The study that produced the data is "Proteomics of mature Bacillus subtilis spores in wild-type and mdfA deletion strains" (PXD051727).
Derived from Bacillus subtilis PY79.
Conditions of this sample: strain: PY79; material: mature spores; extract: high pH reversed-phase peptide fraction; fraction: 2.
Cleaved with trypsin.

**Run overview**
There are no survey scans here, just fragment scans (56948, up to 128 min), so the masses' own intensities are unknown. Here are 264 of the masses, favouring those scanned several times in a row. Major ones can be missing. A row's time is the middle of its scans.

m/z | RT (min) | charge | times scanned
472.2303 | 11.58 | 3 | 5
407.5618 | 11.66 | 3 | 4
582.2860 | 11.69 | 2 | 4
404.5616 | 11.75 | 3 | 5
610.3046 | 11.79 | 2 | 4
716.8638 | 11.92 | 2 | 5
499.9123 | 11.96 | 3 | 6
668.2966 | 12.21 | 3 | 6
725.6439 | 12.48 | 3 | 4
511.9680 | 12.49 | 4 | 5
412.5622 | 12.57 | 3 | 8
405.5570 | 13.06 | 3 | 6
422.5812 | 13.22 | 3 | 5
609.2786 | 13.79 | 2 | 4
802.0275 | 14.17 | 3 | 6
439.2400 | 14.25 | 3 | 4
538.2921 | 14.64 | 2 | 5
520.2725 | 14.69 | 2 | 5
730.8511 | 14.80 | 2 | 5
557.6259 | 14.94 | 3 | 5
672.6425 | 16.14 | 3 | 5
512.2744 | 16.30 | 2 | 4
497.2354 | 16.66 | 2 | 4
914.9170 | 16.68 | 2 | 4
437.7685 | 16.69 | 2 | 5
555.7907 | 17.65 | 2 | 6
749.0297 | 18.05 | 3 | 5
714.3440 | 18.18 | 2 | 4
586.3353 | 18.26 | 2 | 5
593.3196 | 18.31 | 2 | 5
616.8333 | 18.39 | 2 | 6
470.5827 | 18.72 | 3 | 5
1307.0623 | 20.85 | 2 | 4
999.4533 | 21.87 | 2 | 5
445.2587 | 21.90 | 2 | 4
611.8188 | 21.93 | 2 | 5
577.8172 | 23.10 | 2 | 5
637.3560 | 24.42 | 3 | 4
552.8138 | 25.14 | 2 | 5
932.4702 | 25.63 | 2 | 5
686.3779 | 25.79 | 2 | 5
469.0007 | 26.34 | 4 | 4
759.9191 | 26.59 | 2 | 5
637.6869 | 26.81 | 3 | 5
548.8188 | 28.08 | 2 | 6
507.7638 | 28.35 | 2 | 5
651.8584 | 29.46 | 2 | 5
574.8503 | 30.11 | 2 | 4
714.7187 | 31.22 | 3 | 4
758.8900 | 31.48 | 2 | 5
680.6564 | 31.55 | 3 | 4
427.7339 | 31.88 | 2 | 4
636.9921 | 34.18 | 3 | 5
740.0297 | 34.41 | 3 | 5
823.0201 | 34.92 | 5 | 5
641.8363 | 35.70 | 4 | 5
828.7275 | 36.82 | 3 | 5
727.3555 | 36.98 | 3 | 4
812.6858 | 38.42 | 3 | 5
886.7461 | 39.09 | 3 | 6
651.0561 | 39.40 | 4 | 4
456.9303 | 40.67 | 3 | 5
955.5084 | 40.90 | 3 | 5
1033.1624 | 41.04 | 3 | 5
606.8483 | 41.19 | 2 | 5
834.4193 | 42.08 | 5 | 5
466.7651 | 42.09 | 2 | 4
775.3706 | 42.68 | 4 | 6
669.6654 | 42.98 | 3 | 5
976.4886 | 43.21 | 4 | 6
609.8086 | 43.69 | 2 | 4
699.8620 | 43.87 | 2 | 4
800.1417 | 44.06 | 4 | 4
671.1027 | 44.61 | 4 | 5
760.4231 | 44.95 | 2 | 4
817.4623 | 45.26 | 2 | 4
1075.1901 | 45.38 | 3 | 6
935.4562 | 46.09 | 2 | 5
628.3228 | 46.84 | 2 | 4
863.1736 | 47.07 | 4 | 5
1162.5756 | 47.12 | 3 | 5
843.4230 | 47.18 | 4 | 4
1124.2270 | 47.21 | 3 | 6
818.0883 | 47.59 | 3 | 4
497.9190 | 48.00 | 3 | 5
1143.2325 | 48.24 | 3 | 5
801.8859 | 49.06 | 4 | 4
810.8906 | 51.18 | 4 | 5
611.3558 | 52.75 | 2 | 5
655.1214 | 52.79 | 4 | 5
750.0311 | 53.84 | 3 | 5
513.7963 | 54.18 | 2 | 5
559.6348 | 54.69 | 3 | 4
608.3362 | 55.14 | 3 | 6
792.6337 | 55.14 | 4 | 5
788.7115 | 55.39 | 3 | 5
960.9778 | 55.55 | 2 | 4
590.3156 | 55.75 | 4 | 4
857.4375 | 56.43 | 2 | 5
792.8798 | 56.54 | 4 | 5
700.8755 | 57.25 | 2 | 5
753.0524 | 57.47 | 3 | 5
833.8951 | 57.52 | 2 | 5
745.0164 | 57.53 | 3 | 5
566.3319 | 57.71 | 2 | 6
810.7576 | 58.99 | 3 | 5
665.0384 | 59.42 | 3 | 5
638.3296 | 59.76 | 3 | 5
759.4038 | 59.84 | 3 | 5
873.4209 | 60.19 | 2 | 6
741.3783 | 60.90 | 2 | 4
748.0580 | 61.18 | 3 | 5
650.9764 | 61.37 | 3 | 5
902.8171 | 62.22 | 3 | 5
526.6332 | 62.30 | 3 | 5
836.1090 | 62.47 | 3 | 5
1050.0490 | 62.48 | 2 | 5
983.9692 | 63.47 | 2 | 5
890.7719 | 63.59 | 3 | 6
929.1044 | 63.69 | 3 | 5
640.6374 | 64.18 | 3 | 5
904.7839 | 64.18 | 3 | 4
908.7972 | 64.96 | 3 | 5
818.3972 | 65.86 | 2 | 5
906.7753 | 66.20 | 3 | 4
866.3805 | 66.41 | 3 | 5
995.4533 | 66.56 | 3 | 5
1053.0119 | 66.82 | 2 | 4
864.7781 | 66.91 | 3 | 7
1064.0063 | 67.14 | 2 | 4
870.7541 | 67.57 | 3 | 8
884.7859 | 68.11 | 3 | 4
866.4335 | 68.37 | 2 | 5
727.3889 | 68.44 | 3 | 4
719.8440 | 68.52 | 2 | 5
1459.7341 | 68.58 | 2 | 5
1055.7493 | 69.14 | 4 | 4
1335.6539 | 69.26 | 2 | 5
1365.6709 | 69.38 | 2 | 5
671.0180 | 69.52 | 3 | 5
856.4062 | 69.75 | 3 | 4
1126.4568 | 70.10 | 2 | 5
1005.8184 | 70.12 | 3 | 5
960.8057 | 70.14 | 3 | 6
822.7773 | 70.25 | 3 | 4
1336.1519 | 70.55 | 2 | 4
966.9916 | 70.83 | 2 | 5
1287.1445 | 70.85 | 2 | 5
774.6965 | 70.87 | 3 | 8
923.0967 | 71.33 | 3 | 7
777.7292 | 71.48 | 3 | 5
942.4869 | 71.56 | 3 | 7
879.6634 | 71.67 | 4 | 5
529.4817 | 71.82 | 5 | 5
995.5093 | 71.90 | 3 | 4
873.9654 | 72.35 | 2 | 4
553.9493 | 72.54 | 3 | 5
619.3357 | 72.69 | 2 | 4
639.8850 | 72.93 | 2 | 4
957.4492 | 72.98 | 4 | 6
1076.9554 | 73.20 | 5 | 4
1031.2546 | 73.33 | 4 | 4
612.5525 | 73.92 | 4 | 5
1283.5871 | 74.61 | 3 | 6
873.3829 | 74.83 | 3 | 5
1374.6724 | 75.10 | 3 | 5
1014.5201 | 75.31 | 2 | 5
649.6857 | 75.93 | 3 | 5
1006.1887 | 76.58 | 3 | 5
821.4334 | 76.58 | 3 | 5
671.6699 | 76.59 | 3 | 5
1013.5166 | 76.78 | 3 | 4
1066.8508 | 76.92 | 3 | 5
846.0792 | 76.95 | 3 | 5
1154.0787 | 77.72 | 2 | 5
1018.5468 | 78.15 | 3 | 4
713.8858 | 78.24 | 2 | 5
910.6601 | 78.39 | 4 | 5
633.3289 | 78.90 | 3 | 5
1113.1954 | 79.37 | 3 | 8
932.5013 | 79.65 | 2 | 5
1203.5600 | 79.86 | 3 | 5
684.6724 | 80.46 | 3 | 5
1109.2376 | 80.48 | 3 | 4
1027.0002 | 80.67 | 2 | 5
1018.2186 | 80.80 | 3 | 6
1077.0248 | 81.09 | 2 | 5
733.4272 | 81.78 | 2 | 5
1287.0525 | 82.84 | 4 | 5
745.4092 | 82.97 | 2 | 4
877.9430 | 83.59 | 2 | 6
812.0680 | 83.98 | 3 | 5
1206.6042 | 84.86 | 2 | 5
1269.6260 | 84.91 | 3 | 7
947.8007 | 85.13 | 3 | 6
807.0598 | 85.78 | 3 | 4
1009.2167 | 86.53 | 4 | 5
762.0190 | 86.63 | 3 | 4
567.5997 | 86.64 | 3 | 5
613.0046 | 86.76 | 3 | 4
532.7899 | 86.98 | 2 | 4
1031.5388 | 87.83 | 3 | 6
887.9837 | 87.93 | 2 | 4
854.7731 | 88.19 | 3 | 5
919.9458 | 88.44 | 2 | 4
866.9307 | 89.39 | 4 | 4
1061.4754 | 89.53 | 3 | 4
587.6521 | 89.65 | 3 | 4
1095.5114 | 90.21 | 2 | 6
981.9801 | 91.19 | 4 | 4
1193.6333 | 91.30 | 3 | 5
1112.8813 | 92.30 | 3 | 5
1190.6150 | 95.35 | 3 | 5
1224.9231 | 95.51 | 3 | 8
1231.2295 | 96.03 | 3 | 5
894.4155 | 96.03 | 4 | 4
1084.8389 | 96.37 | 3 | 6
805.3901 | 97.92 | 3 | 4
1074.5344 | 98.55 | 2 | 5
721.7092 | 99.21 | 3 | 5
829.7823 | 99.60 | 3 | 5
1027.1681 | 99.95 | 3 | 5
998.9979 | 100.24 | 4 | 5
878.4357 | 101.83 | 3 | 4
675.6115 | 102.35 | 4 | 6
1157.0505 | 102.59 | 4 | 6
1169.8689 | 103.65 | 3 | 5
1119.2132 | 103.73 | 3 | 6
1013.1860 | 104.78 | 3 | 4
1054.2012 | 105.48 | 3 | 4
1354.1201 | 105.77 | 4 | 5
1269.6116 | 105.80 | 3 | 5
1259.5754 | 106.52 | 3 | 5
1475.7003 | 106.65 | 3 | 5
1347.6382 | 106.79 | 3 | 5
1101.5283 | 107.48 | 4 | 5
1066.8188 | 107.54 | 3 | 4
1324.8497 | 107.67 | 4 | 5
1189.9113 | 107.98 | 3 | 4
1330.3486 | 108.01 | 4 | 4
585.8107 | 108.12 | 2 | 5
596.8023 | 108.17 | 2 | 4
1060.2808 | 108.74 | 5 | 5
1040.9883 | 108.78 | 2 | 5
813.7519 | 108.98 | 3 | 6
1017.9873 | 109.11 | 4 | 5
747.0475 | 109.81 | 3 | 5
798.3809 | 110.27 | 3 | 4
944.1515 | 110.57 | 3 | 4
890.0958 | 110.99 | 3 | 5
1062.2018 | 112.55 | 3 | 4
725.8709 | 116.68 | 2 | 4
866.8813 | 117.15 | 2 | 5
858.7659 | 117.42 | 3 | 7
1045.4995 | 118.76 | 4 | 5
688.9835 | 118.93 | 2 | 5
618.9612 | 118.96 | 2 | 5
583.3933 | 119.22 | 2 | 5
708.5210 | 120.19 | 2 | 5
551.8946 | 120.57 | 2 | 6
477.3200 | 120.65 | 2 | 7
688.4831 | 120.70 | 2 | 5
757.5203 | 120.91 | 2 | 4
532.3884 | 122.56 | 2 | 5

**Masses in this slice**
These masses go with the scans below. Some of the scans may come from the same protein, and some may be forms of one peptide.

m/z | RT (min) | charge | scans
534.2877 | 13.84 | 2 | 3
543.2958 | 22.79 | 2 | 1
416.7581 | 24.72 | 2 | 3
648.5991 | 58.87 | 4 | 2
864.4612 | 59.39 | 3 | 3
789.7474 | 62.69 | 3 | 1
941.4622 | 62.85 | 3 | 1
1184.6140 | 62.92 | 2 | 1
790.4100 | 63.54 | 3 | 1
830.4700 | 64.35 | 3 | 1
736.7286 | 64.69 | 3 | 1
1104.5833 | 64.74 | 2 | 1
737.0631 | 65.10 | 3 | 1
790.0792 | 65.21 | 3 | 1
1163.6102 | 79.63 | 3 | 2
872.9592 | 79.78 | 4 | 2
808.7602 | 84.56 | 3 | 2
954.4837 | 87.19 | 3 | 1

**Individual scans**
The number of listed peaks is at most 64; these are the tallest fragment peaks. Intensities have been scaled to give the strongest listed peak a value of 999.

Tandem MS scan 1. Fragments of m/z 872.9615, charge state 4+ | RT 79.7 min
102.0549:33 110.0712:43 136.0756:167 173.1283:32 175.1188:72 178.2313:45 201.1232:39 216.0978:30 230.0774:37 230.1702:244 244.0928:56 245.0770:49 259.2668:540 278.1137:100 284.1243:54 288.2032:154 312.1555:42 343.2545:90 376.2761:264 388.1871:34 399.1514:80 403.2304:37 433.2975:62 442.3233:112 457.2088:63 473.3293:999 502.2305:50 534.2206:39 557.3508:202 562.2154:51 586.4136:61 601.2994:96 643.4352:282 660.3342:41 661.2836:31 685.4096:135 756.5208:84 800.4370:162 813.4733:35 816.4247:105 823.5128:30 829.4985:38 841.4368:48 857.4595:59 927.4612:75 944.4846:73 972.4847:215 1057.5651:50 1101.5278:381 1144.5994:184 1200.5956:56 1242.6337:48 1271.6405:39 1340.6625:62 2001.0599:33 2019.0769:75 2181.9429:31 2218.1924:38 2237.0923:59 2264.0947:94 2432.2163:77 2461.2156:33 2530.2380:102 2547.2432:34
Peak assignments:
- 376.2761: y1+ +K[+229.1629]
- 473.3293: y2+ +P
- 586.4136: y3+ +I
- 829.4985: y5+ +NE
- 2218.1924: y17+
- 343.2545: b1+ +[+229.1629]-I
- 442.3233: b2+ +V
- 557.3508: b3+ +D
- 685.4096: b4+ +Q
- 800.4370: b5+ +N[+0.9840]
- 857.4595: b6+ +G
- 972.4847: b7+ +D
- 1101.5278: b8+ +E
- 1200.5956: b9+ +V
- 1271.6405: b10+ +A
- 2264.0947: b18+
- 2547.2432: b21+ +PVS
- 2001.0599: y15-NH3+
- 1057.5651: y16-NH3++
- 1340.6625: b11-H2O+
- 2530.2380: b21-NH3+
- 944.4846: a7+
- 173.1283: int. SL-CO
- 201.1232: int. SL
- 216.0978: int. DQ-CO
- 244.0928: int. DQ
- 245.0770: int. DE
- 102.0549: imm. E
- 136.0756: imm. Y
- 230.1702: whole tag
What it could be:
1. [+229.1629]-IVDQN[+0.9840]GDEVASLYTENREPVSINEIPK[+229.1629] | high

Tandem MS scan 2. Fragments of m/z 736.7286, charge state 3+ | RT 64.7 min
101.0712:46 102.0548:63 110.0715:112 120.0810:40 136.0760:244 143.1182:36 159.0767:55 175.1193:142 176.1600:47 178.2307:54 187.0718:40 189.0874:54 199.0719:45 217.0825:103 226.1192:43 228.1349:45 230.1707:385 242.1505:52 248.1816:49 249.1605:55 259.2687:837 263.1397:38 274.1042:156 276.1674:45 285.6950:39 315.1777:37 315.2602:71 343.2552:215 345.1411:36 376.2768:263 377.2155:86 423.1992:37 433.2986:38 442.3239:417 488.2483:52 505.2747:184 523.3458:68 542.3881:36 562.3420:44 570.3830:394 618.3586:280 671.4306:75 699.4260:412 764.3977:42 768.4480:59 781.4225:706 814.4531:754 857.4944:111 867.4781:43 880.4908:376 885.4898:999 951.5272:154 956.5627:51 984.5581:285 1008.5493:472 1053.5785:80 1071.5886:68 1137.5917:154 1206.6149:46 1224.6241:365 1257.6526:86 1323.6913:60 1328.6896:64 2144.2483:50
Peak assignments:
- 175.1193: y1+ +R
- 276.1674: y2+ +T
- 377.2155: y3+ +T
- 505.2747: y4+ +Q
- 618.3586: y5+ +I
- 781.4225: y6+ +Y
- 880.4908: y7+ +V
- 951.5272: y8+ +A
- 1008.5493: y9+ +G
- 1137.5917: y10+ +E
- 1224.6241: y11+ +S
- 1323.6913: y12+ +V
- 343.2552: b1+ +[+229.1629]-L
- 442.3239: b2+ +V
- 570.3830: b3+ +Q
- 699.4260: b4+ +E
- 814.4531: b5+ +N[+0.9840]
- 885.4898: b6+ +A
- 984.5581: b7+ +V
- 1071.5886: b8+ +S
- 1257.6526: b10+ +EG
- 1328.6896: b11+ +A
- 488.2483: y4-NH3+
- 764.3977: y6-NH3+
- 1206.6149: y11-H2O+
- 867.4781: b6-H2O+
- 1053.5785: b8-H2O+
- 315.2602: a1+
- 542.3881: a3+
- 671.4306: a4+
- 857.4944: a6+
- 956.5627: a7+
- 159.0767: int. N[+0.9840]A-CO
- 187.0718: int. N[+0.9840]A
- 189.0874: int. SE-CO
- 199.0719: int. SE-H2O
- 217.0825: int. SE
- 228.1349: int. VQ
- 242.1505: int. IQ
- 263.1397: int. VY
- 274.1042: int. SEG
- 345.1411: int. SEGA
- 101.0712: imm. Q
- 102.0548: imm. E
- 136.0760: imm. Y
- 230.1707: whole tag
What it could be:
1. [+229.1629]-LVQEN[+0.9840]AVSEGAVYIQTTR | high

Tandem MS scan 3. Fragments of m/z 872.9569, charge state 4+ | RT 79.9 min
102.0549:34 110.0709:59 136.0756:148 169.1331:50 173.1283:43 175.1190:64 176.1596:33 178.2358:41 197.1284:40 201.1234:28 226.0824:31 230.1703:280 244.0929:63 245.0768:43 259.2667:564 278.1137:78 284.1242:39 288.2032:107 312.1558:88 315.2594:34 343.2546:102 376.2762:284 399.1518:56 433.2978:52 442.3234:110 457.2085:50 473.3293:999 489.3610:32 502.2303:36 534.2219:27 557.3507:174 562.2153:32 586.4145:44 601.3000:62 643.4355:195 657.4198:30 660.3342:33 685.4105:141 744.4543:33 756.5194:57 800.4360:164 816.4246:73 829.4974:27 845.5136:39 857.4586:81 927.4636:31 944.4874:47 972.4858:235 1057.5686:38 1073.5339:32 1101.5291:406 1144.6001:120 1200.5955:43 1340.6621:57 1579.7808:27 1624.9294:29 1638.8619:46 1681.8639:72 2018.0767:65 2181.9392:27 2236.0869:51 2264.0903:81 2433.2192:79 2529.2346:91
Same precursor as scan 1 and at about the same time. Shared peaks include scan 1's b7+, b8+, b9+, b18+, y1+, y2+, y3+ and y5+.
Peak assignments:
- 376.2762: y1+ +K[+229.1629]
- 473.3293: y2+ +P
- 586.4145: y3+ +I
- 829.4974: y5+ +NE
- 1624.9294: y12+
- 2018.0767: y15+ +YTE
- 343.2546: b1+ +[+229.1629]-I
- 442.3234: b2+ +V
- 557.3507: b3+ +D
- 685.4105: b4+ +Q
- 800.4360: b5+ +N[+0.9840]
- 857.4586: b6+ +G
- 972.4858: b7+ +D
- 1101.5291: b8+ +E
- 1200.5955: b9+ +V
- 2264.0903: b18+
- 1057.5686: y16-NH3++
- 1340.6621: b11-H2O+
- 2529.2346: b21-H2O+
- 315.2594: a1+
- 944.4874: a7+
- 1073.5339: a8+
- 2236.0869: a18+
- 169.1331: int. PV-CO
- 173.1283: int. SL-CO
- 197.1284: int. PV
- 201.1234: int. SL
- 244.0929: int. DQ
- 245.0768: int. DE
- 102.0549: imm. E
- 136.0756: imm. Y
- 230.1703: whole tag
What it could be:
1. [+229.1629]-IVDQN[+0.9840]GDEVASLYTENREPVSINEIPK[+229.1629] | high

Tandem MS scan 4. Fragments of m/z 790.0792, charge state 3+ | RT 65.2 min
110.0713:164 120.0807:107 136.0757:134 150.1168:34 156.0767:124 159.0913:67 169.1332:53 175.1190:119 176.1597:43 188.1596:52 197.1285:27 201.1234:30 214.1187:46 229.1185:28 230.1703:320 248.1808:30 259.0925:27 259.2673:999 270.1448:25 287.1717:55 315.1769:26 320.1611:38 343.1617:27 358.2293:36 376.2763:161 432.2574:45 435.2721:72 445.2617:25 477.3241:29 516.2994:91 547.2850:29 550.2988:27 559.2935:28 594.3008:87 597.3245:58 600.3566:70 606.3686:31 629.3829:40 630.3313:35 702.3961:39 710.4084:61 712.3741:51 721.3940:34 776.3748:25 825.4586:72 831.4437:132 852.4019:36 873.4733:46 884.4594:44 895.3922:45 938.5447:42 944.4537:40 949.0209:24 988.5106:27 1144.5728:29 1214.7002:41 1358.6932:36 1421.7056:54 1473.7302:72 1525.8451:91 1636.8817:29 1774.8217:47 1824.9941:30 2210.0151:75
Peak assignments:
- 175.1190: y1+ +R
- 432.2574: y4+ +GTV
- 547.2850: y5+ +N[+0.9840]
- 600.3566: b4+
- 988.5106: b8+
- 1144.5728: b10-H2O+
- 136.0757: imm. Y
- 230.1703: whole tag
What it could be:
1. [+229.1629]-DGVVTEGTSSNVYAVIN[+0.9840]GTVR | medium

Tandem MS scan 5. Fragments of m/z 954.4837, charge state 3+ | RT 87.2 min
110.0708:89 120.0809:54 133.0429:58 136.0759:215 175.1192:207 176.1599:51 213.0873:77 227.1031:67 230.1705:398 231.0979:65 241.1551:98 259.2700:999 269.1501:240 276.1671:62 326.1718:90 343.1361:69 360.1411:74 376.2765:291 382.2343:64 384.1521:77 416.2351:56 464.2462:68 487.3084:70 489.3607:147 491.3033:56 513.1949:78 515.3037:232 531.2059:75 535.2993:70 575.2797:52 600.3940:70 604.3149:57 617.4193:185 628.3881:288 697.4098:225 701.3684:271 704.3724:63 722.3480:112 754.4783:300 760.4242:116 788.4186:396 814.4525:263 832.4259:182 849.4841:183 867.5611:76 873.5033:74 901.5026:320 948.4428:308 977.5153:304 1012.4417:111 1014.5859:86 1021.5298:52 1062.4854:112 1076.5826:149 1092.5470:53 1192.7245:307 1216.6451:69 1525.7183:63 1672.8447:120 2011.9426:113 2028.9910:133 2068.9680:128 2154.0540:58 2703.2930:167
Peak assignments:
- 175.1192: y1+ +R
- 849.4841: y7+
- 1021.5298: y9+ +GD
- 1672.8447: y14+
- 604.3149: b4+
- 832.4259: b6+ +ID
- 120.0809: imm. F
- 136.0759: imm. Y
- 230.1705: whole tag
What it could be:
1. [+229.1629]-SEASIDLEDRGYQFGDGIYEVIR | fairly high

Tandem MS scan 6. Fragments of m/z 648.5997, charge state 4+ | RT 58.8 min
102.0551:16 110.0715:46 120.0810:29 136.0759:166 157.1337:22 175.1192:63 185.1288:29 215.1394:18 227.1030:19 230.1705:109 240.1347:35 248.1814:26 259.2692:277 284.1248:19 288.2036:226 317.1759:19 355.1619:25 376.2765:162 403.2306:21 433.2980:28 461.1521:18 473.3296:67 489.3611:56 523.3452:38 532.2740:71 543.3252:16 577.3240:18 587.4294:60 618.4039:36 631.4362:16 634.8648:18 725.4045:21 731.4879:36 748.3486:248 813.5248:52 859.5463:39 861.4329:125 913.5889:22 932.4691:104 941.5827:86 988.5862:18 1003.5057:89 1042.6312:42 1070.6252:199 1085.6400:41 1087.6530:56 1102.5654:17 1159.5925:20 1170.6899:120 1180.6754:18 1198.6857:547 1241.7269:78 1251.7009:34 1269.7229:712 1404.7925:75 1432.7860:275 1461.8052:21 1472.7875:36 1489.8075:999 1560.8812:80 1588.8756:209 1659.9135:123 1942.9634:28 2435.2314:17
Peak assignments:
- 175.1192: y1+ +R
- 288.2036: y2+ +L
- 403.2306: y3+ +D
- 532.2740: y4+ +E
- 748.3486: y6+ +TD
- 861.4329: y7+ +I
- 932.4691: y8+ +A
- 1003.5057: y9+ +A
- 1102.5654: y10+ +V
- 1159.5925: y11+ +G
- 587.4294: b1+ +[+229.1629]-K[+229.1629]
- 813.5248: b3+ +PE
- 941.5827: b4+ +Q
- 1070.6252: b5+ +E
- 1198.6857: b6+ +Q
- 1269.7229: b7+ +A
- 1432.7860: b8+ +Y
- 1489.8075: b9+ +G
- 1588.8756: b10+ +V
- 1659.9135: b11+ +A
- 1180.6754: b6-H2O+
- 1251.7009: b7-H2O+
- 1472.7875: b9-NH3+
- 913.5889: a4+
- 1042.6312: a5+
- 1170.6899: a6+
- 1241.7269: a7+
- 1404.7925: a8+
- 1461.8052: a9+
- 1560.8812: a10+
- 157.1337: int. AI-CO
- 185.1288: int. AI
- 215.1394: int. IT
- 227.1030: int. PE
- 355.1619: int. PEQ
- 461.1521: int. TDED
- 102.0551: imm. E
- 136.0759: imm. Y
- 230.1705: whole tag
What it could be:
1. [+229.1629]-K[+229.1629]PEQEQAYGVAAITDEDLR | high

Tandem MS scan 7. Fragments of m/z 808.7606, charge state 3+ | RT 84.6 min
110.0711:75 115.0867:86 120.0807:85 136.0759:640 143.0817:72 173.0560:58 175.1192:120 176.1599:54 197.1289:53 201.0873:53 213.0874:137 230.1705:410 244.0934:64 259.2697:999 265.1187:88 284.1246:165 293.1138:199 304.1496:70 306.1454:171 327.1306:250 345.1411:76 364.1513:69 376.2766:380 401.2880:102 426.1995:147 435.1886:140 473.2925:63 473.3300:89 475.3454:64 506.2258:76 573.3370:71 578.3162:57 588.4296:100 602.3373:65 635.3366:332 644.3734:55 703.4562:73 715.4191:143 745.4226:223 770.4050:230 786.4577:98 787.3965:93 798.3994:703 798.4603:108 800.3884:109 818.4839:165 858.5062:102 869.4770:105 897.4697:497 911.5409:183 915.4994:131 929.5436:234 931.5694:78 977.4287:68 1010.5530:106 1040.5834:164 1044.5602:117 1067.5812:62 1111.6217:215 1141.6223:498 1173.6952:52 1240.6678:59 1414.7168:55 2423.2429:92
Peak assignments:
- 175.1192: y1+ +R
- 401.2880: y3+ +II
- 573.3370: y5+ +GD
- 644.3734: y6+ +A
- 745.4226: y7+ +T
- 858.5062: y8+ +I
- 929.5436: y9+ +A
- 1141.6223: y11+ +PD
- 1414.7168: y14+ +GSE
- 578.3162: b4+
- 635.3366: b5+ +G
- 798.3994: b6+ +Y
- 897.4697: b7+ +V
- 1010.5530: b8+ +L
- 1067.5812: b9+ +G
- 911.5409: y9-H2O+
- 770.4050: a6+
- 869.4770: a7+
- 244.0934: int. AGD
- 284.1246: int. PDA
- 345.1411: int. TAGD
- 136.0759: imm. Y
- 230.1705: whole tag
What it could be:
1. [+229.1629]-GAYGGYVLGSEPDAITAGDIIR | high

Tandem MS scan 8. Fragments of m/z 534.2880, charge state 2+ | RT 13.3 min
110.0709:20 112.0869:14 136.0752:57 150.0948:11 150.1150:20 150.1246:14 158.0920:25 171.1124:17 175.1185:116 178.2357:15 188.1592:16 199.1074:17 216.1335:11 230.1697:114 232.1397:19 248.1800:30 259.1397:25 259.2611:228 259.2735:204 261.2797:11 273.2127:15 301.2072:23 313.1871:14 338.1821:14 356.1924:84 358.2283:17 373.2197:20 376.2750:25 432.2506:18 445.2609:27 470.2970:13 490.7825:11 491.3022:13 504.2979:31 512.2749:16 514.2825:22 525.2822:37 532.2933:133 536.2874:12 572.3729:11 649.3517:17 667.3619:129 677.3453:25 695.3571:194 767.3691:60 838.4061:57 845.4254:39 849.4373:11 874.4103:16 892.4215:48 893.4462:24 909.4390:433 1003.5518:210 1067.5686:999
Peak assignments:
- 175.1185: y1+ +R
- 373.2197: y3+ +PT
- 536.2874: y4+ +Y
- 767.3691: y7+ +GSS
- 301.2072: b1+ +[+229.1629]-A
- 358.2283: b2+ +G
- 445.2609: b3+ +S
- 532.2933: b4+ +S
- 695.3571: b5+ +Y
- 158.0920: y1-NH3+
- 259.1397: y2-NH3+
- 356.1924: y3-NH3+
- 514.2825: b4-H2O+
- 677.3453: b5-H2O+
- 273.2127: a1+
- 504.2979: a4+
- 667.3619: a5+
- 525.2822: precursor-H2O++
- 1067.5686: precursor+
- 112.0869: imm. R-NH3
- 136.0752: imm. Y
- 230.1697: whole tag
What it could be:
1. [+229.1629]-AGSSYPTR | high

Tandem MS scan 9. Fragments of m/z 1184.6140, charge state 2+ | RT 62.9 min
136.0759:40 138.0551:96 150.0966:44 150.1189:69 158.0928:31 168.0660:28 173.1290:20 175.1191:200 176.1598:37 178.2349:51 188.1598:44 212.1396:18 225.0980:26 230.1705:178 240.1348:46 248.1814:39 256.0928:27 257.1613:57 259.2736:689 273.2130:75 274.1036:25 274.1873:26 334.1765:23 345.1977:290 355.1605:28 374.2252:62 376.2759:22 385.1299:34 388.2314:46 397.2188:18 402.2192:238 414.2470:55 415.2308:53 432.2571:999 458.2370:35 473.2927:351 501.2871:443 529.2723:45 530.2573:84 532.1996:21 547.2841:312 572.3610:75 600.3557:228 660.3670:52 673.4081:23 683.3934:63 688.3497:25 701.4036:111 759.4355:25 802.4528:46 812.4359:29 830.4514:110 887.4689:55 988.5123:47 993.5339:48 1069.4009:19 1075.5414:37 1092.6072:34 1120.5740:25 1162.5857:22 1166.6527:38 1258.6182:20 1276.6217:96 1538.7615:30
Peak assignments:
- 175.1191: y1+ +R
- 274.1873: y2+ +V
- 432.2571: y4+ +GT
- 547.2841: y5+ +N[+0.9840]
- 660.3670: y6+ +I
- 759.4355: y7+ +V
- 993.5339: y9+ +YA
- 1092.6072: y10+ +V
- 345.1977: b1+ +[+229.1629]-D
- 402.2192: b2+ +G
- 501.2871: b3+ +V
- 600.3557: b4+ +V
- 701.4036: b5+ +T
- 830.4514: b6+ +E
- 887.4689: b7+ +G
- 988.5123: b8+ +T
- 1075.5414: b9+ +S
- 1162.5857: b10+ +S
- 1276.6217: b11+ +N
- 1538.7615: b13+ +VY
- 158.0928: y1-NH3+
- 257.1613: y2-NH3+
- 414.2470: y4-H2O+
- 415.2308: y4-NH3+
- 529.2723: y5-H2O+
- 530.2573: y5-NH3+
- 683.3934: b5-H2O+
- 812.4359: b6-H2O+
- 1258.6182: b11-H2O+
- 374.2252: a2+
- 473.2927: a3+
- 572.3610: a4+
- 673.4081: a5+
- 802.4528: a6+
- 256.0928: int. N[+0.9840]GT-H2O
- 274.1036: int. N[+0.9840]GT
- 334.1765: int. VYA
- 136.0759: imm. Y
- 230.1705: whole tag
What it could be:
1. [+229.1629]-DGVVTEGTSSNVYAVIN[+0.9840]GTVR | high

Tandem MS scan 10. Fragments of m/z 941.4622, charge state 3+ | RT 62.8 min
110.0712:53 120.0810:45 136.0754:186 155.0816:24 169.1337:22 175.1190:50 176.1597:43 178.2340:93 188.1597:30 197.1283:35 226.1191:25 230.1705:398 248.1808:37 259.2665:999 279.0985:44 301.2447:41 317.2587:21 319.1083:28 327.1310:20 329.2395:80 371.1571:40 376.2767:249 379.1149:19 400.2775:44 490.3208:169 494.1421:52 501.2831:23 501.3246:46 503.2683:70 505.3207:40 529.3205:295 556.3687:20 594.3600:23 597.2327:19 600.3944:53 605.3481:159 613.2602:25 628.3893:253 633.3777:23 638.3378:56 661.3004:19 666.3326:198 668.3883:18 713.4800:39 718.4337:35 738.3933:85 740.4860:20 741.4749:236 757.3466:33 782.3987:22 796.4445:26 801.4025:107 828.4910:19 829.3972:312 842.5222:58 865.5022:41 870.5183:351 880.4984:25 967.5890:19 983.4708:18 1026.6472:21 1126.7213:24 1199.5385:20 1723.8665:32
Peak assignments:
- 376.2767: y1+ +K[+229.1629]
- 490.3208: y2+ +N
- 605.3481: y3+ +N[+0.9840]
- 718.4337: y4+ +I
- 865.5022: y5+ +F
- 503.2683: b3+ +[+229.1629]-EGS
- 666.3326: b4+ +Y
- 829.3972: b5+ +Y
- 983.4708: b7+ +PG
- 1199.5385: b9+ +TD
- 738.3933: y12-H2O++
- 638.3378: a4+
- 801.4025: a5+
- 371.1571: int. PGTD
- 613.2602: int. PGTDQN
- 120.0810: imm. F
- 136.0754: imm. Y
- 230.1705: whole tag
What it could be:
1. [+229.1629]-EGSYYPGTDQNAEGSAVFIN[+0.9840]NK[+229.1629] via the M+2 peak | medium

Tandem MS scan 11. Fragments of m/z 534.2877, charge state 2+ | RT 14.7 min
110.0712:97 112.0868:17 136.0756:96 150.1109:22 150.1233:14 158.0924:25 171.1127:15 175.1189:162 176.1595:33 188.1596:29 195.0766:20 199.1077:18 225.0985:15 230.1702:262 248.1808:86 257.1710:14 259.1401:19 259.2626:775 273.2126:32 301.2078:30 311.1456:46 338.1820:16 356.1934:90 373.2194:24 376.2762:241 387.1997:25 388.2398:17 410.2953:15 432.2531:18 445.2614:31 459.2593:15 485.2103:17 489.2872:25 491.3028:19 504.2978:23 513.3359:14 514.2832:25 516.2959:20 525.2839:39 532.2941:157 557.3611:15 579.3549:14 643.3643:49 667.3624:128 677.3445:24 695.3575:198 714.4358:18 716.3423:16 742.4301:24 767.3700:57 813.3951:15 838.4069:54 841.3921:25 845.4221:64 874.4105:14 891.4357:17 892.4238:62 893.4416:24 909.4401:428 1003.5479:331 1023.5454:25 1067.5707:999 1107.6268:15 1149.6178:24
The same precursor as scan 8. Recurring here: that scan's b1+, b3+, b4+, b5+, y1+, y3+ and y7+.
Peak assignments:
- 175.1189: y1+ +R
- 373.2194: y3+ +PT
- 767.3700: y7+
- 301.2078: b1+ +[+229.1629]-A
- 445.2614: b3+ +GS
- 532.2941: b4+ +S
- 695.3575: b5+ +Y
- 158.0924: y1-NH3+
- 259.1401: y2-NH3+
- 356.1934: y3-NH3+
- 514.2832: b4-H2O+
- 677.3445: b5-H2O+
- 273.2126: a1+
- 504.2978: a4+
- 667.3624: a5+
- 525.2839: precursor-H2O++
- 1067.5707: precursor+
- 112.0868: imm. R-NH3
- 136.0756: imm. Y
- 230.1702: whole tag
What it could be:
1. [+229.1629]-AGSSYPTR | high

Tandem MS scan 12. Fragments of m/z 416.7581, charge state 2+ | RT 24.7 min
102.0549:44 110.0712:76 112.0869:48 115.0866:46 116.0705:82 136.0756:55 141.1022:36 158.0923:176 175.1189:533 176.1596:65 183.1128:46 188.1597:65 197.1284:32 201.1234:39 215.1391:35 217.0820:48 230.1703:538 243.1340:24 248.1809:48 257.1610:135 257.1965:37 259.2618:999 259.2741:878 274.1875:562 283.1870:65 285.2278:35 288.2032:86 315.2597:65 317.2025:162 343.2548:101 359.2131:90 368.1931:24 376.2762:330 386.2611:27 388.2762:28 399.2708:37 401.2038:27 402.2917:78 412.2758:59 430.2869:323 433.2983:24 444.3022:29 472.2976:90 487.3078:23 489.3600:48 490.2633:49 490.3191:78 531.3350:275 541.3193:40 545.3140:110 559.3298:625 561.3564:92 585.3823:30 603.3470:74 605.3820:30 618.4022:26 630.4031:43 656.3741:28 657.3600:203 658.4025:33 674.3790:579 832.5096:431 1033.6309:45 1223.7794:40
Peak assignments: no assignments
What it could be: unknown

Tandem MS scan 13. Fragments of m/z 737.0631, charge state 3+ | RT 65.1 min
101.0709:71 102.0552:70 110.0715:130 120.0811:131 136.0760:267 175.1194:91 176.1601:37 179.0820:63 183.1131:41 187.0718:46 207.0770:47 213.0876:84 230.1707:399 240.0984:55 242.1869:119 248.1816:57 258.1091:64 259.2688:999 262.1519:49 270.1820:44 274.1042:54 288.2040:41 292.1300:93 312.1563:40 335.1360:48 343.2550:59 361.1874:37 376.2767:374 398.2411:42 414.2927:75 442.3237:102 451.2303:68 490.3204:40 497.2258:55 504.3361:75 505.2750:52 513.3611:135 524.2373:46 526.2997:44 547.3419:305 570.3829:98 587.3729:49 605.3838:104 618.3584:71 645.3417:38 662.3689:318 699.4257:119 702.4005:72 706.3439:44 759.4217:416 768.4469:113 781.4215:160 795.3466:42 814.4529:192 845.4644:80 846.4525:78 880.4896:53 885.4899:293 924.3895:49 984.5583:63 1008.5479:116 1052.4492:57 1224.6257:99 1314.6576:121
Peak assignments:
- 175.1194: y1+ +R
- 505.2750: y4+ +QTT
- 618.3584: y5+ +I
- 781.4215: y6+ +Y
- 880.4896: y7+ +V
- 1008.5479: y9+ +GA
- 1224.6257: y11+ +SE
- 343.2550: b1+ +[+229.1629]-L
- 442.3237: b2+ +V
- 570.3829: b3+ +Q
- 699.4257: b4+ +E
- 814.4529: b5+ +N[+0.9840]
- 885.4899: b6+ +A
- 984.5583: b7+ +V
- 240.0984: int. EGA-H2O
- 258.1091: int. EGA
- 274.1042: int. SEG
- 101.0709: imm. Q
- 102.0552: imm. E
- 136.0760: imm. Y
- 230.1707: whole tag
What it could be:
1. [+229.1629]-LVQEN[+0.9840]AVSEGAVYIQTTR via the M+1 peak | fairly high

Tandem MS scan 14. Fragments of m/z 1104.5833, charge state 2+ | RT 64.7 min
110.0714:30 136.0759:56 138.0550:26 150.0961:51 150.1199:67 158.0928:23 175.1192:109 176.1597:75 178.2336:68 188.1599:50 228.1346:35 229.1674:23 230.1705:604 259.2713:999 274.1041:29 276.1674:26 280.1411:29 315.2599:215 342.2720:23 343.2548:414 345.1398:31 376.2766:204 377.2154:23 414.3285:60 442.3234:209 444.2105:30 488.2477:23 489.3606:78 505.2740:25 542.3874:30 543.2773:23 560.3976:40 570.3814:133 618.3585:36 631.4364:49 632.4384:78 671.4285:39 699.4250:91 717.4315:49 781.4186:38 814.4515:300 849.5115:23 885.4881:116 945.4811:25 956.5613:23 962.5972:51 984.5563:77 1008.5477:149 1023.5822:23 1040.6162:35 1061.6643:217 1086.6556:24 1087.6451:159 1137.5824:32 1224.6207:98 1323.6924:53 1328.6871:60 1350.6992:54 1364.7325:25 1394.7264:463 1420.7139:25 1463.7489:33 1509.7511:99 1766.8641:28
Same neutral mass as scan 2, at another charge and at about the same time. Recurring here: scan 2's y3+, y4+, y5+, y6+, y9+, y10+, y11+ and y12+.
Peak assignments:
- 175.1192: y1+ +R
- 276.1674: y2+ +T
- 377.2154: y3+ +T
- 505.2740: y4+ +Q
- 618.3585: y5+ +I
- 781.4186: y6+ +Y
- 1008.5477: y9+ +GAV
- 1137.5824: y10+ +E
- 1224.6207: y11+ +S
- 1323.6924: y12+ +V
- 1394.7264: y13+ +A
- 1509.7511: y14+ +N[+0.9840]
- 1766.8641: y16+ +QE
- 343.2548: b1+ +[+229.1629]-L
- 442.3234: b2+ +V
- 570.3814: b3+ +Q
- 699.4250: b4+ +E
- 814.4515: b5+ +N[+0.9840]
- 885.4881: b6+ +A
- 984.5563: b7+ +V
- 1328.6871: b11+
- 158.0928: y1-NH3+
- 488.2477: y4-NH3+
- 315.2599: a1+
- 414.3285: a2+
- 542.3874: a3+
- 671.4285: a4+
- 956.5613: a7+
- 228.1346: int. VQ
- 274.1041: int. SEG
- 345.1398: int. SEGA
- 136.0759: imm. Y
- 230.1705: whole tag
What it could be:
1. [+229.1629]-LVQEN[+0.9840]AVSEGAVYIQTTR | high

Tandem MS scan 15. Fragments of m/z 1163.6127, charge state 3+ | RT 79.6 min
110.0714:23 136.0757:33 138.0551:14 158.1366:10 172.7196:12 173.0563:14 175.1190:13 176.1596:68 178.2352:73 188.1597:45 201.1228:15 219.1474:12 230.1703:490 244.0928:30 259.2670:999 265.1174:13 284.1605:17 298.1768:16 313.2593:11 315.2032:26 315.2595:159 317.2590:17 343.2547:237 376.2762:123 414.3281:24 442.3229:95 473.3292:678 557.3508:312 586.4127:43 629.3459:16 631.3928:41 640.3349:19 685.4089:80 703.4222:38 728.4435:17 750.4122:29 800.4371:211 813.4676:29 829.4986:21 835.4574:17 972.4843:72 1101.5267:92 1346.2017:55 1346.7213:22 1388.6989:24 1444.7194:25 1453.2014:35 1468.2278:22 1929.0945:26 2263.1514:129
The same neutral mass as scan 1, in a different charge state and at about the same time. Shared peaks include that scan's b4+, b5+, b7+, b8+, y1+, y2+, y3+ and y5+.
Peak assignments:
- 376.2762: y1+ +K[+229.1629]
- 473.3292: y2+ +P
- 586.4127: y3+ +I
- 829.4986: y5+ +NE
- 343.2547: b1+ +[+229.1629]-I
- 442.3229: b2+ +V
- 557.3508: b3+ +D
- 685.4089: b4+ +Q
- 800.4371: b5+ +N[+0.9840]
- 972.4843: b7+ +GD
- 1101.5267: b8+ +E
- 315.2595: a1+
- 414.3281: a2+
- 173.0563: int. N[+0.9840]G
- 201.1228: int. SL
- 244.0928: int. DQ
- 265.1174: int. YT
- 284.1605: int. PVS
- 640.3349: int. PVSINE
- 136.0757: imm. Y
- 230.1703: whole tag
What it could be:
1. [+229.1629]-IVDQN[+0.9840]GDEVASLYTENREPVSINEIPK[+229.1629] | fairly high

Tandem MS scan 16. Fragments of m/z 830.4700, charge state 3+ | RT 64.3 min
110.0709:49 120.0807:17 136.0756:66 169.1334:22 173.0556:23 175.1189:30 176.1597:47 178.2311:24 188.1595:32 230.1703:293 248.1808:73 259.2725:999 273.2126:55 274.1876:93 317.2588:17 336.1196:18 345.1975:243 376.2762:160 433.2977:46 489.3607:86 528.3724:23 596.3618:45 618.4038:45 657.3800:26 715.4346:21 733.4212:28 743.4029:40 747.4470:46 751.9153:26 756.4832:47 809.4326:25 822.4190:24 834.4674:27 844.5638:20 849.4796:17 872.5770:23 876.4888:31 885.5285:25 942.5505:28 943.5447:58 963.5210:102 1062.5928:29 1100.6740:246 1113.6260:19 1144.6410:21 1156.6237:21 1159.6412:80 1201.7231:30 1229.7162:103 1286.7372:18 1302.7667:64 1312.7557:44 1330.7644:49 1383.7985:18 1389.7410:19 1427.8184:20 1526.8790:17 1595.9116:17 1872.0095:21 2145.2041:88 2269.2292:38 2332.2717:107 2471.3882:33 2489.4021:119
Peak assignments:
- 376.2762: y1+ +K[+229.1629]
- 489.3607: y2+ +L
- 618.4038: y3+ +E
- 747.4470: y4+ +E
- 876.4888: y5+ +E
- 963.5210: y6+ +S
- 1062.5928: y7+ +V
- 1159.6412: y8+ +P
- 1389.7410: y10+ +ET
- 809.4326: y12++ +LD
- 2145.2041: y15+ +GIK[+229.1629]
- 345.1975: b1+ +[+229.1629]-N[+0.9840]
- 1100.6740: b6+
- 1229.7162: b7+ +E
- 1330.7644: b8+ +T
- 1427.8184: b9+ +P
- 1526.8790: b10+ +V
- 1872.0095: b13+ +SEE
- 1312.7557: b8-H2O+
- 1595.9116: b11-H2O+
- 1201.7231: a7+
- 1302.7667: a8+
- 2489.4021: precursor+
- 528.3724: int. GIK[+229.1629]
- 230.1703: whole tag
What it could be:
1. [+229.1629]-N[+0.9840]GIK[+229.1629]LDETPVSEEELK[+229.1629] | high

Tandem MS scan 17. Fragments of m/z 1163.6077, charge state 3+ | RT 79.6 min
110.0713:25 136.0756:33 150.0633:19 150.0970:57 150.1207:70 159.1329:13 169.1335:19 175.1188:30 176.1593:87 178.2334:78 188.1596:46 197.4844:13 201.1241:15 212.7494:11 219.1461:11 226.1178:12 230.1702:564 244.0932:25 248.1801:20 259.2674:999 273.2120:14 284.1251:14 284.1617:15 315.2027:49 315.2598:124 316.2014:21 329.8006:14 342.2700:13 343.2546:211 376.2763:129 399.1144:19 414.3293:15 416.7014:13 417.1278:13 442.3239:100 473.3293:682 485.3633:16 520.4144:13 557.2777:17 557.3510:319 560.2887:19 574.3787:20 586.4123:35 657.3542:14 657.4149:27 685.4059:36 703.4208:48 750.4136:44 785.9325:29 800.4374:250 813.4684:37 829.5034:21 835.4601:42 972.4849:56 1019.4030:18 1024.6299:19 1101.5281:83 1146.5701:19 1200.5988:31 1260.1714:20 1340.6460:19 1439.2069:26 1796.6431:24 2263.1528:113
The same neutral mass as scan 3, at another charge and at about the same time. Recurring here: that scan's b5+, b7+, b8+, b9+, y1+, y2+, y3+ and y5+.
Peak assignments:
- 376.2763: y1+ +K[+229.1629]
- 473.3293: y2+ +P
- 586.4123: y3+ +I
- 829.5034: y5+ +NE
- 343.2546: b1+ +[+229.1629]-I
- 442.3239: b2+ +V
- 557.3510: b3+ +D
- 685.4059: b4+ +Q
- 800.4374: b5+ +N[+0.9840]
- 972.4849: b7+ +GD
- 1101.5281: b8+ +E
- 1200.5988: b9+ +V
- 1340.6460: b11-H2O+
- 315.2598: a1+
- 414.3293: a2+
- 657.4149: a4+
- 201.1241: int. SL
- 244.0932: int. DQ
- 284.1617: int. PVS
- 417.1278: int. N[+0.9840]GDE
- 136.0756: imm. Y
- 230.1702: whole tag
What it could be:
1. [+229.1629]-IVDQN[+0.9840]GDEVASLYTENREPVSINEIPK[+229.1629] | fairly high

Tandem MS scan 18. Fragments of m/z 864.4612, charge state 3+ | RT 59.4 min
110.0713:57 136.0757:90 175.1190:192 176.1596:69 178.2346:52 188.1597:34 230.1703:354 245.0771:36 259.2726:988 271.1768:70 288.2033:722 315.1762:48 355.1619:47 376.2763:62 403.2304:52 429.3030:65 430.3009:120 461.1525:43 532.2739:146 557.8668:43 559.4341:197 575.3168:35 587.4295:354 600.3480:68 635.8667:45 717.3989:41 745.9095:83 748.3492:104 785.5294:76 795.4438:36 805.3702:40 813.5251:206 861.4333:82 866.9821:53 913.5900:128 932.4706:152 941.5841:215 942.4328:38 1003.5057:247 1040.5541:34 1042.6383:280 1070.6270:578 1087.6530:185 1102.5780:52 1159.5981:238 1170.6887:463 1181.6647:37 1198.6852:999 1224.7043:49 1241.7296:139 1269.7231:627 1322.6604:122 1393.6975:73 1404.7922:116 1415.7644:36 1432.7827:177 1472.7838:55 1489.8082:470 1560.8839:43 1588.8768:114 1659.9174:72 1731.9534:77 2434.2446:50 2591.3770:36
Same neutral mass as scan 6, at another charge. Shared peaks include scan 6's y3+, y4+, y6+, y7+, y8+, y9+, y10+ and y11+.
Peak assignments:
- 175.1190: y1+ +R
- 288.2033: y2+ +L
- 403.2304: y3+ +D
- 532.2739: y4+ +E
- 748.3492: y6+ +TD
- 861.4333: y7+ +I
- 932.4706: y8+ +A
- 1003.5057: y9+ +A
- 1102.5780: y10+ +V
- 1159.5981: y11+ +G
- 1322.6604: y12+ +Y
- 1393.6975: y13+ +A
- 587.4295: b1+ +[+229.1629]-K[+229.1629]
- 813.5251: b3+ +PE
- 941.5841: b4+ +Q
- 1070.6270: b5+ +E
- 1198.6852: b6+ +Q
- 1269.7231: b7+ +A
- 1432.7827: b8+ +Y
- 1489.8082: b9+ +G
- 1588.8768: b10+ +V
- 1659.9174: b11+ +A
- 271.1768: y2-NH3+
- 1181.6647: b6-NH3+
- 1415.7644: b8-NH3+
- 1472.7838: b9-NH3+
- 559.4341: a1+
- 785.5294: a3+
- 913.5900: a4+
- 1042.6383: a5+
- 1170.6887: a6+
- 1241.7296: a7+
- 1404.7922: a8+
- 1560.8839: a10+
- 2591.3770: precursor+
- 245.0771: int. DE
- 355.1619: int. PEQ
- 461.1525: int. TDED
- 136.0757: imm. Y
- 230.1703: whole tag
What it could be:
1. [+229.1629]-K[+229.1629]PEQEQAYGVAAITDEDLR | high

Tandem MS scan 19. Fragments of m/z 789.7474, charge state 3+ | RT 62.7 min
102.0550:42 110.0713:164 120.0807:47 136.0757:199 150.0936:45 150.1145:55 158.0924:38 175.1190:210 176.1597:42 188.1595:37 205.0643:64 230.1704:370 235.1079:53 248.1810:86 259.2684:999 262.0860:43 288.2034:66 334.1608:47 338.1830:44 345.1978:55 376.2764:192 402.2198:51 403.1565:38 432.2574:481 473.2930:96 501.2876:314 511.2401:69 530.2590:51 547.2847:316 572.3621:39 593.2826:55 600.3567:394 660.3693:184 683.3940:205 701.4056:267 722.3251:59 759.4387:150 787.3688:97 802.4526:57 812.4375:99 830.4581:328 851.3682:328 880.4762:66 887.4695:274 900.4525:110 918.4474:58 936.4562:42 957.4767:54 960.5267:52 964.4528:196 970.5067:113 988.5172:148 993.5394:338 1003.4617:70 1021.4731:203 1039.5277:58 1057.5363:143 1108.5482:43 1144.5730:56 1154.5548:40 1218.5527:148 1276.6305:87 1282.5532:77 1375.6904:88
Against scan 9, the neutral mass is about 0.99 Da lighter. The peaks in common include scan 9's b3+, b4+, b5+, b7+, b8+, b11+, y1+ and y4+.
Peak assignments:
- 175.1190: y1+ +R
- 432.2574: y4+ +GTV
- 345.1978: b1+ +[+229.1629]-D
- 402.2198: b2+ +G
- 501.2876: b3+ +V
- 600.3567: b4+ +V
- 701.4056: b5+ +T
- 887.4695: b7+ +EG
- 988.5172: b8+ +T
- 1276.6305: b11+ +SSN
- 1375.6904: b12+ +V
- 158.0924: y1-NH3+
- 683.3940: b5-H2O+
- 812.4375: b6-H2O+
- 970.5067: b8-H2O+
- 1057.5363: b9-H2O+
- 1144.5730: b10-H2O+
- 473.2930: a3+
- 572.3621: a4+
- 960.5267: a8+
- 235.1079: int. YA
- 102.0550: imm. E
- 136.0757: imm. Y
- 230.1704: whole tag
What it could be:
1. [+229.1629]-DGVVTEGTSSNVYAVINGTVR | high

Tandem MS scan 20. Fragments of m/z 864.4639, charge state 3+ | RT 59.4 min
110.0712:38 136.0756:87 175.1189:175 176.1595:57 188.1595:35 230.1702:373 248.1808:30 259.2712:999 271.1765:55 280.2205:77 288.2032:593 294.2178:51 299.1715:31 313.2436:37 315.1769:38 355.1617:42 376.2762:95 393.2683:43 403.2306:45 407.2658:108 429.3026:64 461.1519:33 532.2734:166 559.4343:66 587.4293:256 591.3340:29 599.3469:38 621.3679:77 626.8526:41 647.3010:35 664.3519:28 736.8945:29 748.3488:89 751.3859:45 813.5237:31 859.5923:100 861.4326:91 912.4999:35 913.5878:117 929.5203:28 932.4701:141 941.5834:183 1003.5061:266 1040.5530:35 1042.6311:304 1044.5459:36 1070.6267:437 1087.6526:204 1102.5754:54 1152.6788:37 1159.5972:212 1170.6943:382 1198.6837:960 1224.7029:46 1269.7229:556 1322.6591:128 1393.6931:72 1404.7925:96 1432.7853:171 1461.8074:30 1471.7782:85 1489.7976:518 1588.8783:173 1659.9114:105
The same neutral mass as scan 6, in a different charge state. Shared peaks include scan 6's y3+, y4+, y6+, y7+, y8+, y9+, y10+ and y11+.
Peak assignments:
- 175.1189: y1+ +R
- 288.2032: y2+ +L
- 403.2306: y3+ +D
- 532.2734: y4+ +E
- 647.3010: y5+ +D
- 748.3488: y6+ +T
- 861.4326: y7+ +I
- 932.4701: y8+ +A
- 1003.5061: y9+ +A
- 1102.5754: y10+ +V
- 1159.5972: y11+ +G
- 1322.6591: y12+ +Y
- 1393.6931: y13+ +A
- 587.4293: b1+ +[+229.1629]-K[+229.1629]
- 294.2178: b1++
- 813.5237: b3+ +PE
- 407.2658: b3++
- 941.5834: b4+ +Q
- 1070.6267: b5+ +E
- 1198.6837: b6+ +Q
- 1269.7229: b7+ +A
- 1432.7853: b8+ +Y
- 1489.7976: b9+ +G
- 1588.8783: b10+ +V
- 1659.9114: b11+ +A
- 271.1765: y2-NH3+
- 591.3340: b6-NH3++
- 626.8526: b7-NH3++
- 736.8945: b9-NH3++
- 559.4343: a1+
- 913.5878: a4+
- 1042.6311: a5+
- 1170.6943: a6+
- 1404.7925: a8+
- 1461.8074: a9+
- 299.1715: int. GVAA
- 355.1617: int. PEQ
- 461.1519: int. TDED
- 136.0756: imm. Y
- 230.1702: whole tag
What it could be:
1. [+229.1629]-K[+229.1629]PEQEQAYGVAAITDEDLR | high

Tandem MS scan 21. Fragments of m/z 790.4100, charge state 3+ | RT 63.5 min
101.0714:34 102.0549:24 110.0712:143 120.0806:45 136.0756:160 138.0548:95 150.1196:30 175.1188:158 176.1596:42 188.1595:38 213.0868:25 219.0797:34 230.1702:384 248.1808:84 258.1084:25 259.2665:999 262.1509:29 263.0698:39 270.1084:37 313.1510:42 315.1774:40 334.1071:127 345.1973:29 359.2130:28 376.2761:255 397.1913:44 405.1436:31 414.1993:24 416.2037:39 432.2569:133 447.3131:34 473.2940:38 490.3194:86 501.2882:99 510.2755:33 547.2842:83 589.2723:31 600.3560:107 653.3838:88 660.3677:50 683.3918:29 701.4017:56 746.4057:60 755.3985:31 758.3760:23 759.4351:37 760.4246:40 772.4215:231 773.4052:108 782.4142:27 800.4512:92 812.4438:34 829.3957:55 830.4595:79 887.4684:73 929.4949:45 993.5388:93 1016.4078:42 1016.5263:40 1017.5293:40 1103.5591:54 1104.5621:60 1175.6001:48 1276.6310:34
Peak assignments:
- 175.1188: y1+ +R
- 432.2569: y4+ +GTV
- 547.2842: y5+ +N[+0.9840]
- 660.3677: y6+ +I
- 759.4351: y7+ +V
- 993.5388: y9+ +YA
- 345.1973: b1+ +[+229.1629]-D
- 501.2882: b3+ +GV
- 600.3560: b4+ +V
- 701.4017: b5+ +T
- 887.4684: b7+ +EG
- 1276.6310: b11+
- 683.3918: b5-H2O+
- 812.4438: b6-H2O+
- 473.2940: a3+
- 102.0549: imm. E
- 136.0756: imm. Y
- 230.1702: whole tag
What it could be:
1. [+229.1629]-DGVVTEGTSSNVYAVIN[+0.9840]GTVR via the M+1 peak | fairly high

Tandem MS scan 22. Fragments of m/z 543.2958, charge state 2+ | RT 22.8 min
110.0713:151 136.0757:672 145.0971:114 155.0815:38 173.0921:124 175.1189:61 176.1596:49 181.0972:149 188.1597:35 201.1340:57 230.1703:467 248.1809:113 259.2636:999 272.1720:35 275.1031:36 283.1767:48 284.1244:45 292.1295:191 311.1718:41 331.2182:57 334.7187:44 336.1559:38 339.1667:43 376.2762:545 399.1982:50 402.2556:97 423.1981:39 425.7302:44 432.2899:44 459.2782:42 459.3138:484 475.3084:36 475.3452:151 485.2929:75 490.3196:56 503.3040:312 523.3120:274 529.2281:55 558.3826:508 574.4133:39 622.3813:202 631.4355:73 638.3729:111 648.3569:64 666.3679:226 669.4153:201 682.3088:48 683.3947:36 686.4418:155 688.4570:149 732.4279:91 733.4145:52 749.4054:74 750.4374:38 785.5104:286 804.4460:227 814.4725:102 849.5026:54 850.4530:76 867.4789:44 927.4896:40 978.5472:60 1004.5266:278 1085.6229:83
Peak assignments:
- 376.2762: y1+ +K[+229.1629]
- 523.3120: y2+ +M[+15.9949]
- 622.3813: y3+ +V
- 750.4374: y4+ +Q
- 173.0921: b2+ +TA
- 336.1559: b3+ +Y
- 459.3138: y2-CH4SO+
- 558.3826: y3-CH4SO+
- 686.4418: y4-CH4SO+
- 732.4279: y4-H2O+
- 733.4145: y4-NH3+
- 849.5026: y5-CH4SO+
- 155.0815: b2-H2O+
- 145.0971: a2+
- 136.0757: imm. Y
- 230.1703: whole tag
What it could be:
1. TAYQVM[+15.9949]K[+229.1629] | high

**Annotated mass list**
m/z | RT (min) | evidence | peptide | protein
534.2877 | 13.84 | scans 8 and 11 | [+229.1629]-AGSSYPTR | pbpF
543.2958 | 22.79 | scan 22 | TAYQVM[+15.9949]K[+229.1629] | pbpF
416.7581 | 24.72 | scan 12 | no label | -
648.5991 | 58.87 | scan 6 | [+229.1629]-K[+229.1629]PEQEQAYGVAAITDEDLR | dat
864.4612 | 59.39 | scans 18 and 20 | [+229.1629]-K[+229.1629]PEQEQAYGVAAITDEDLR | dat
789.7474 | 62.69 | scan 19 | [+229.1629]-DGVVTEGTSSNVYAVINGTVR | dat
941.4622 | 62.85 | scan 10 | [+229.1629]-EGSYYPGTDQNAEGSAVFIN[+0.9840]NK[+229.1629] via the M+2 peak (uncertain) | pbpF, if the peptide is right
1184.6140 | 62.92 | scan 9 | [+229.1629]-DGVVTEGTSSNVYAVIN[+0.9840]GTVR | dat
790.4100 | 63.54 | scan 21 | [+229.1629]-DGVVTEGTSSNVYAVIN[+0.9840]GTVR via the M+1 peak | dat
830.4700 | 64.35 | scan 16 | [+229.1629]-N[+0.9840]GIK[+229.1629]LDETPVSEEELK[+229.1629] | dat
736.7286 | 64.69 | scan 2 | [+229.1629]-LVQEN[+0.9840]AVSEGAVYIQTTR | dat
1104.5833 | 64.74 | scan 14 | [+229.1629]-LVQEN[+0.9840]AVSEGAVYIQTTR | dat
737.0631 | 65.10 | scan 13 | [+229.1629]-LVQEN[+0.9840]AVSEGAVYIQTTR via the M+1 peak | dat
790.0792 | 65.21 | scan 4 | [+229.1629]-DGVVTEGTSSNVYAVIN[+0.9840]GTVR (uncertain) | dat, if the peptide is right
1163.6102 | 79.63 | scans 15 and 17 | [+229.1629]-IVDQN[+0.9840]GDEVASLYTENREPVSINEIPK[+229.1629] | pbpF
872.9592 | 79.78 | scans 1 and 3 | [+229.1629]-IVDQN[+0.9840]GDEVASLYTENREPVSINEIPK[+229.1629] | pbpF
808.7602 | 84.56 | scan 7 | [+229.1629]-GAYGGYVLGSEPDAITAGDIIR | cymR
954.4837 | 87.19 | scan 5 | [+229.1629]-SEASIDLEDRGYQFGDGIYEVIR | dat

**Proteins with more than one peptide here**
- Scans 1, 3, 8, 11, 15, 17 and 22: 3 peptides of Penicillin-binding protein 1F (pbpF, P38050). These scans cover residues 51-77, 302-308 and 581-588 of its 714 residues. Scan 10 may belong here too.
- Scans 2, 5, 6, 9, 13, 14, 16, 18, 19, 20 and 21: 5 peptides of D-alanine aminotransferase (dat, O07597). These scans cover residues 13-35, 76-93, 119-137, 171-191 and 215-230 of its 282 residues. Scan 4 may belong here too.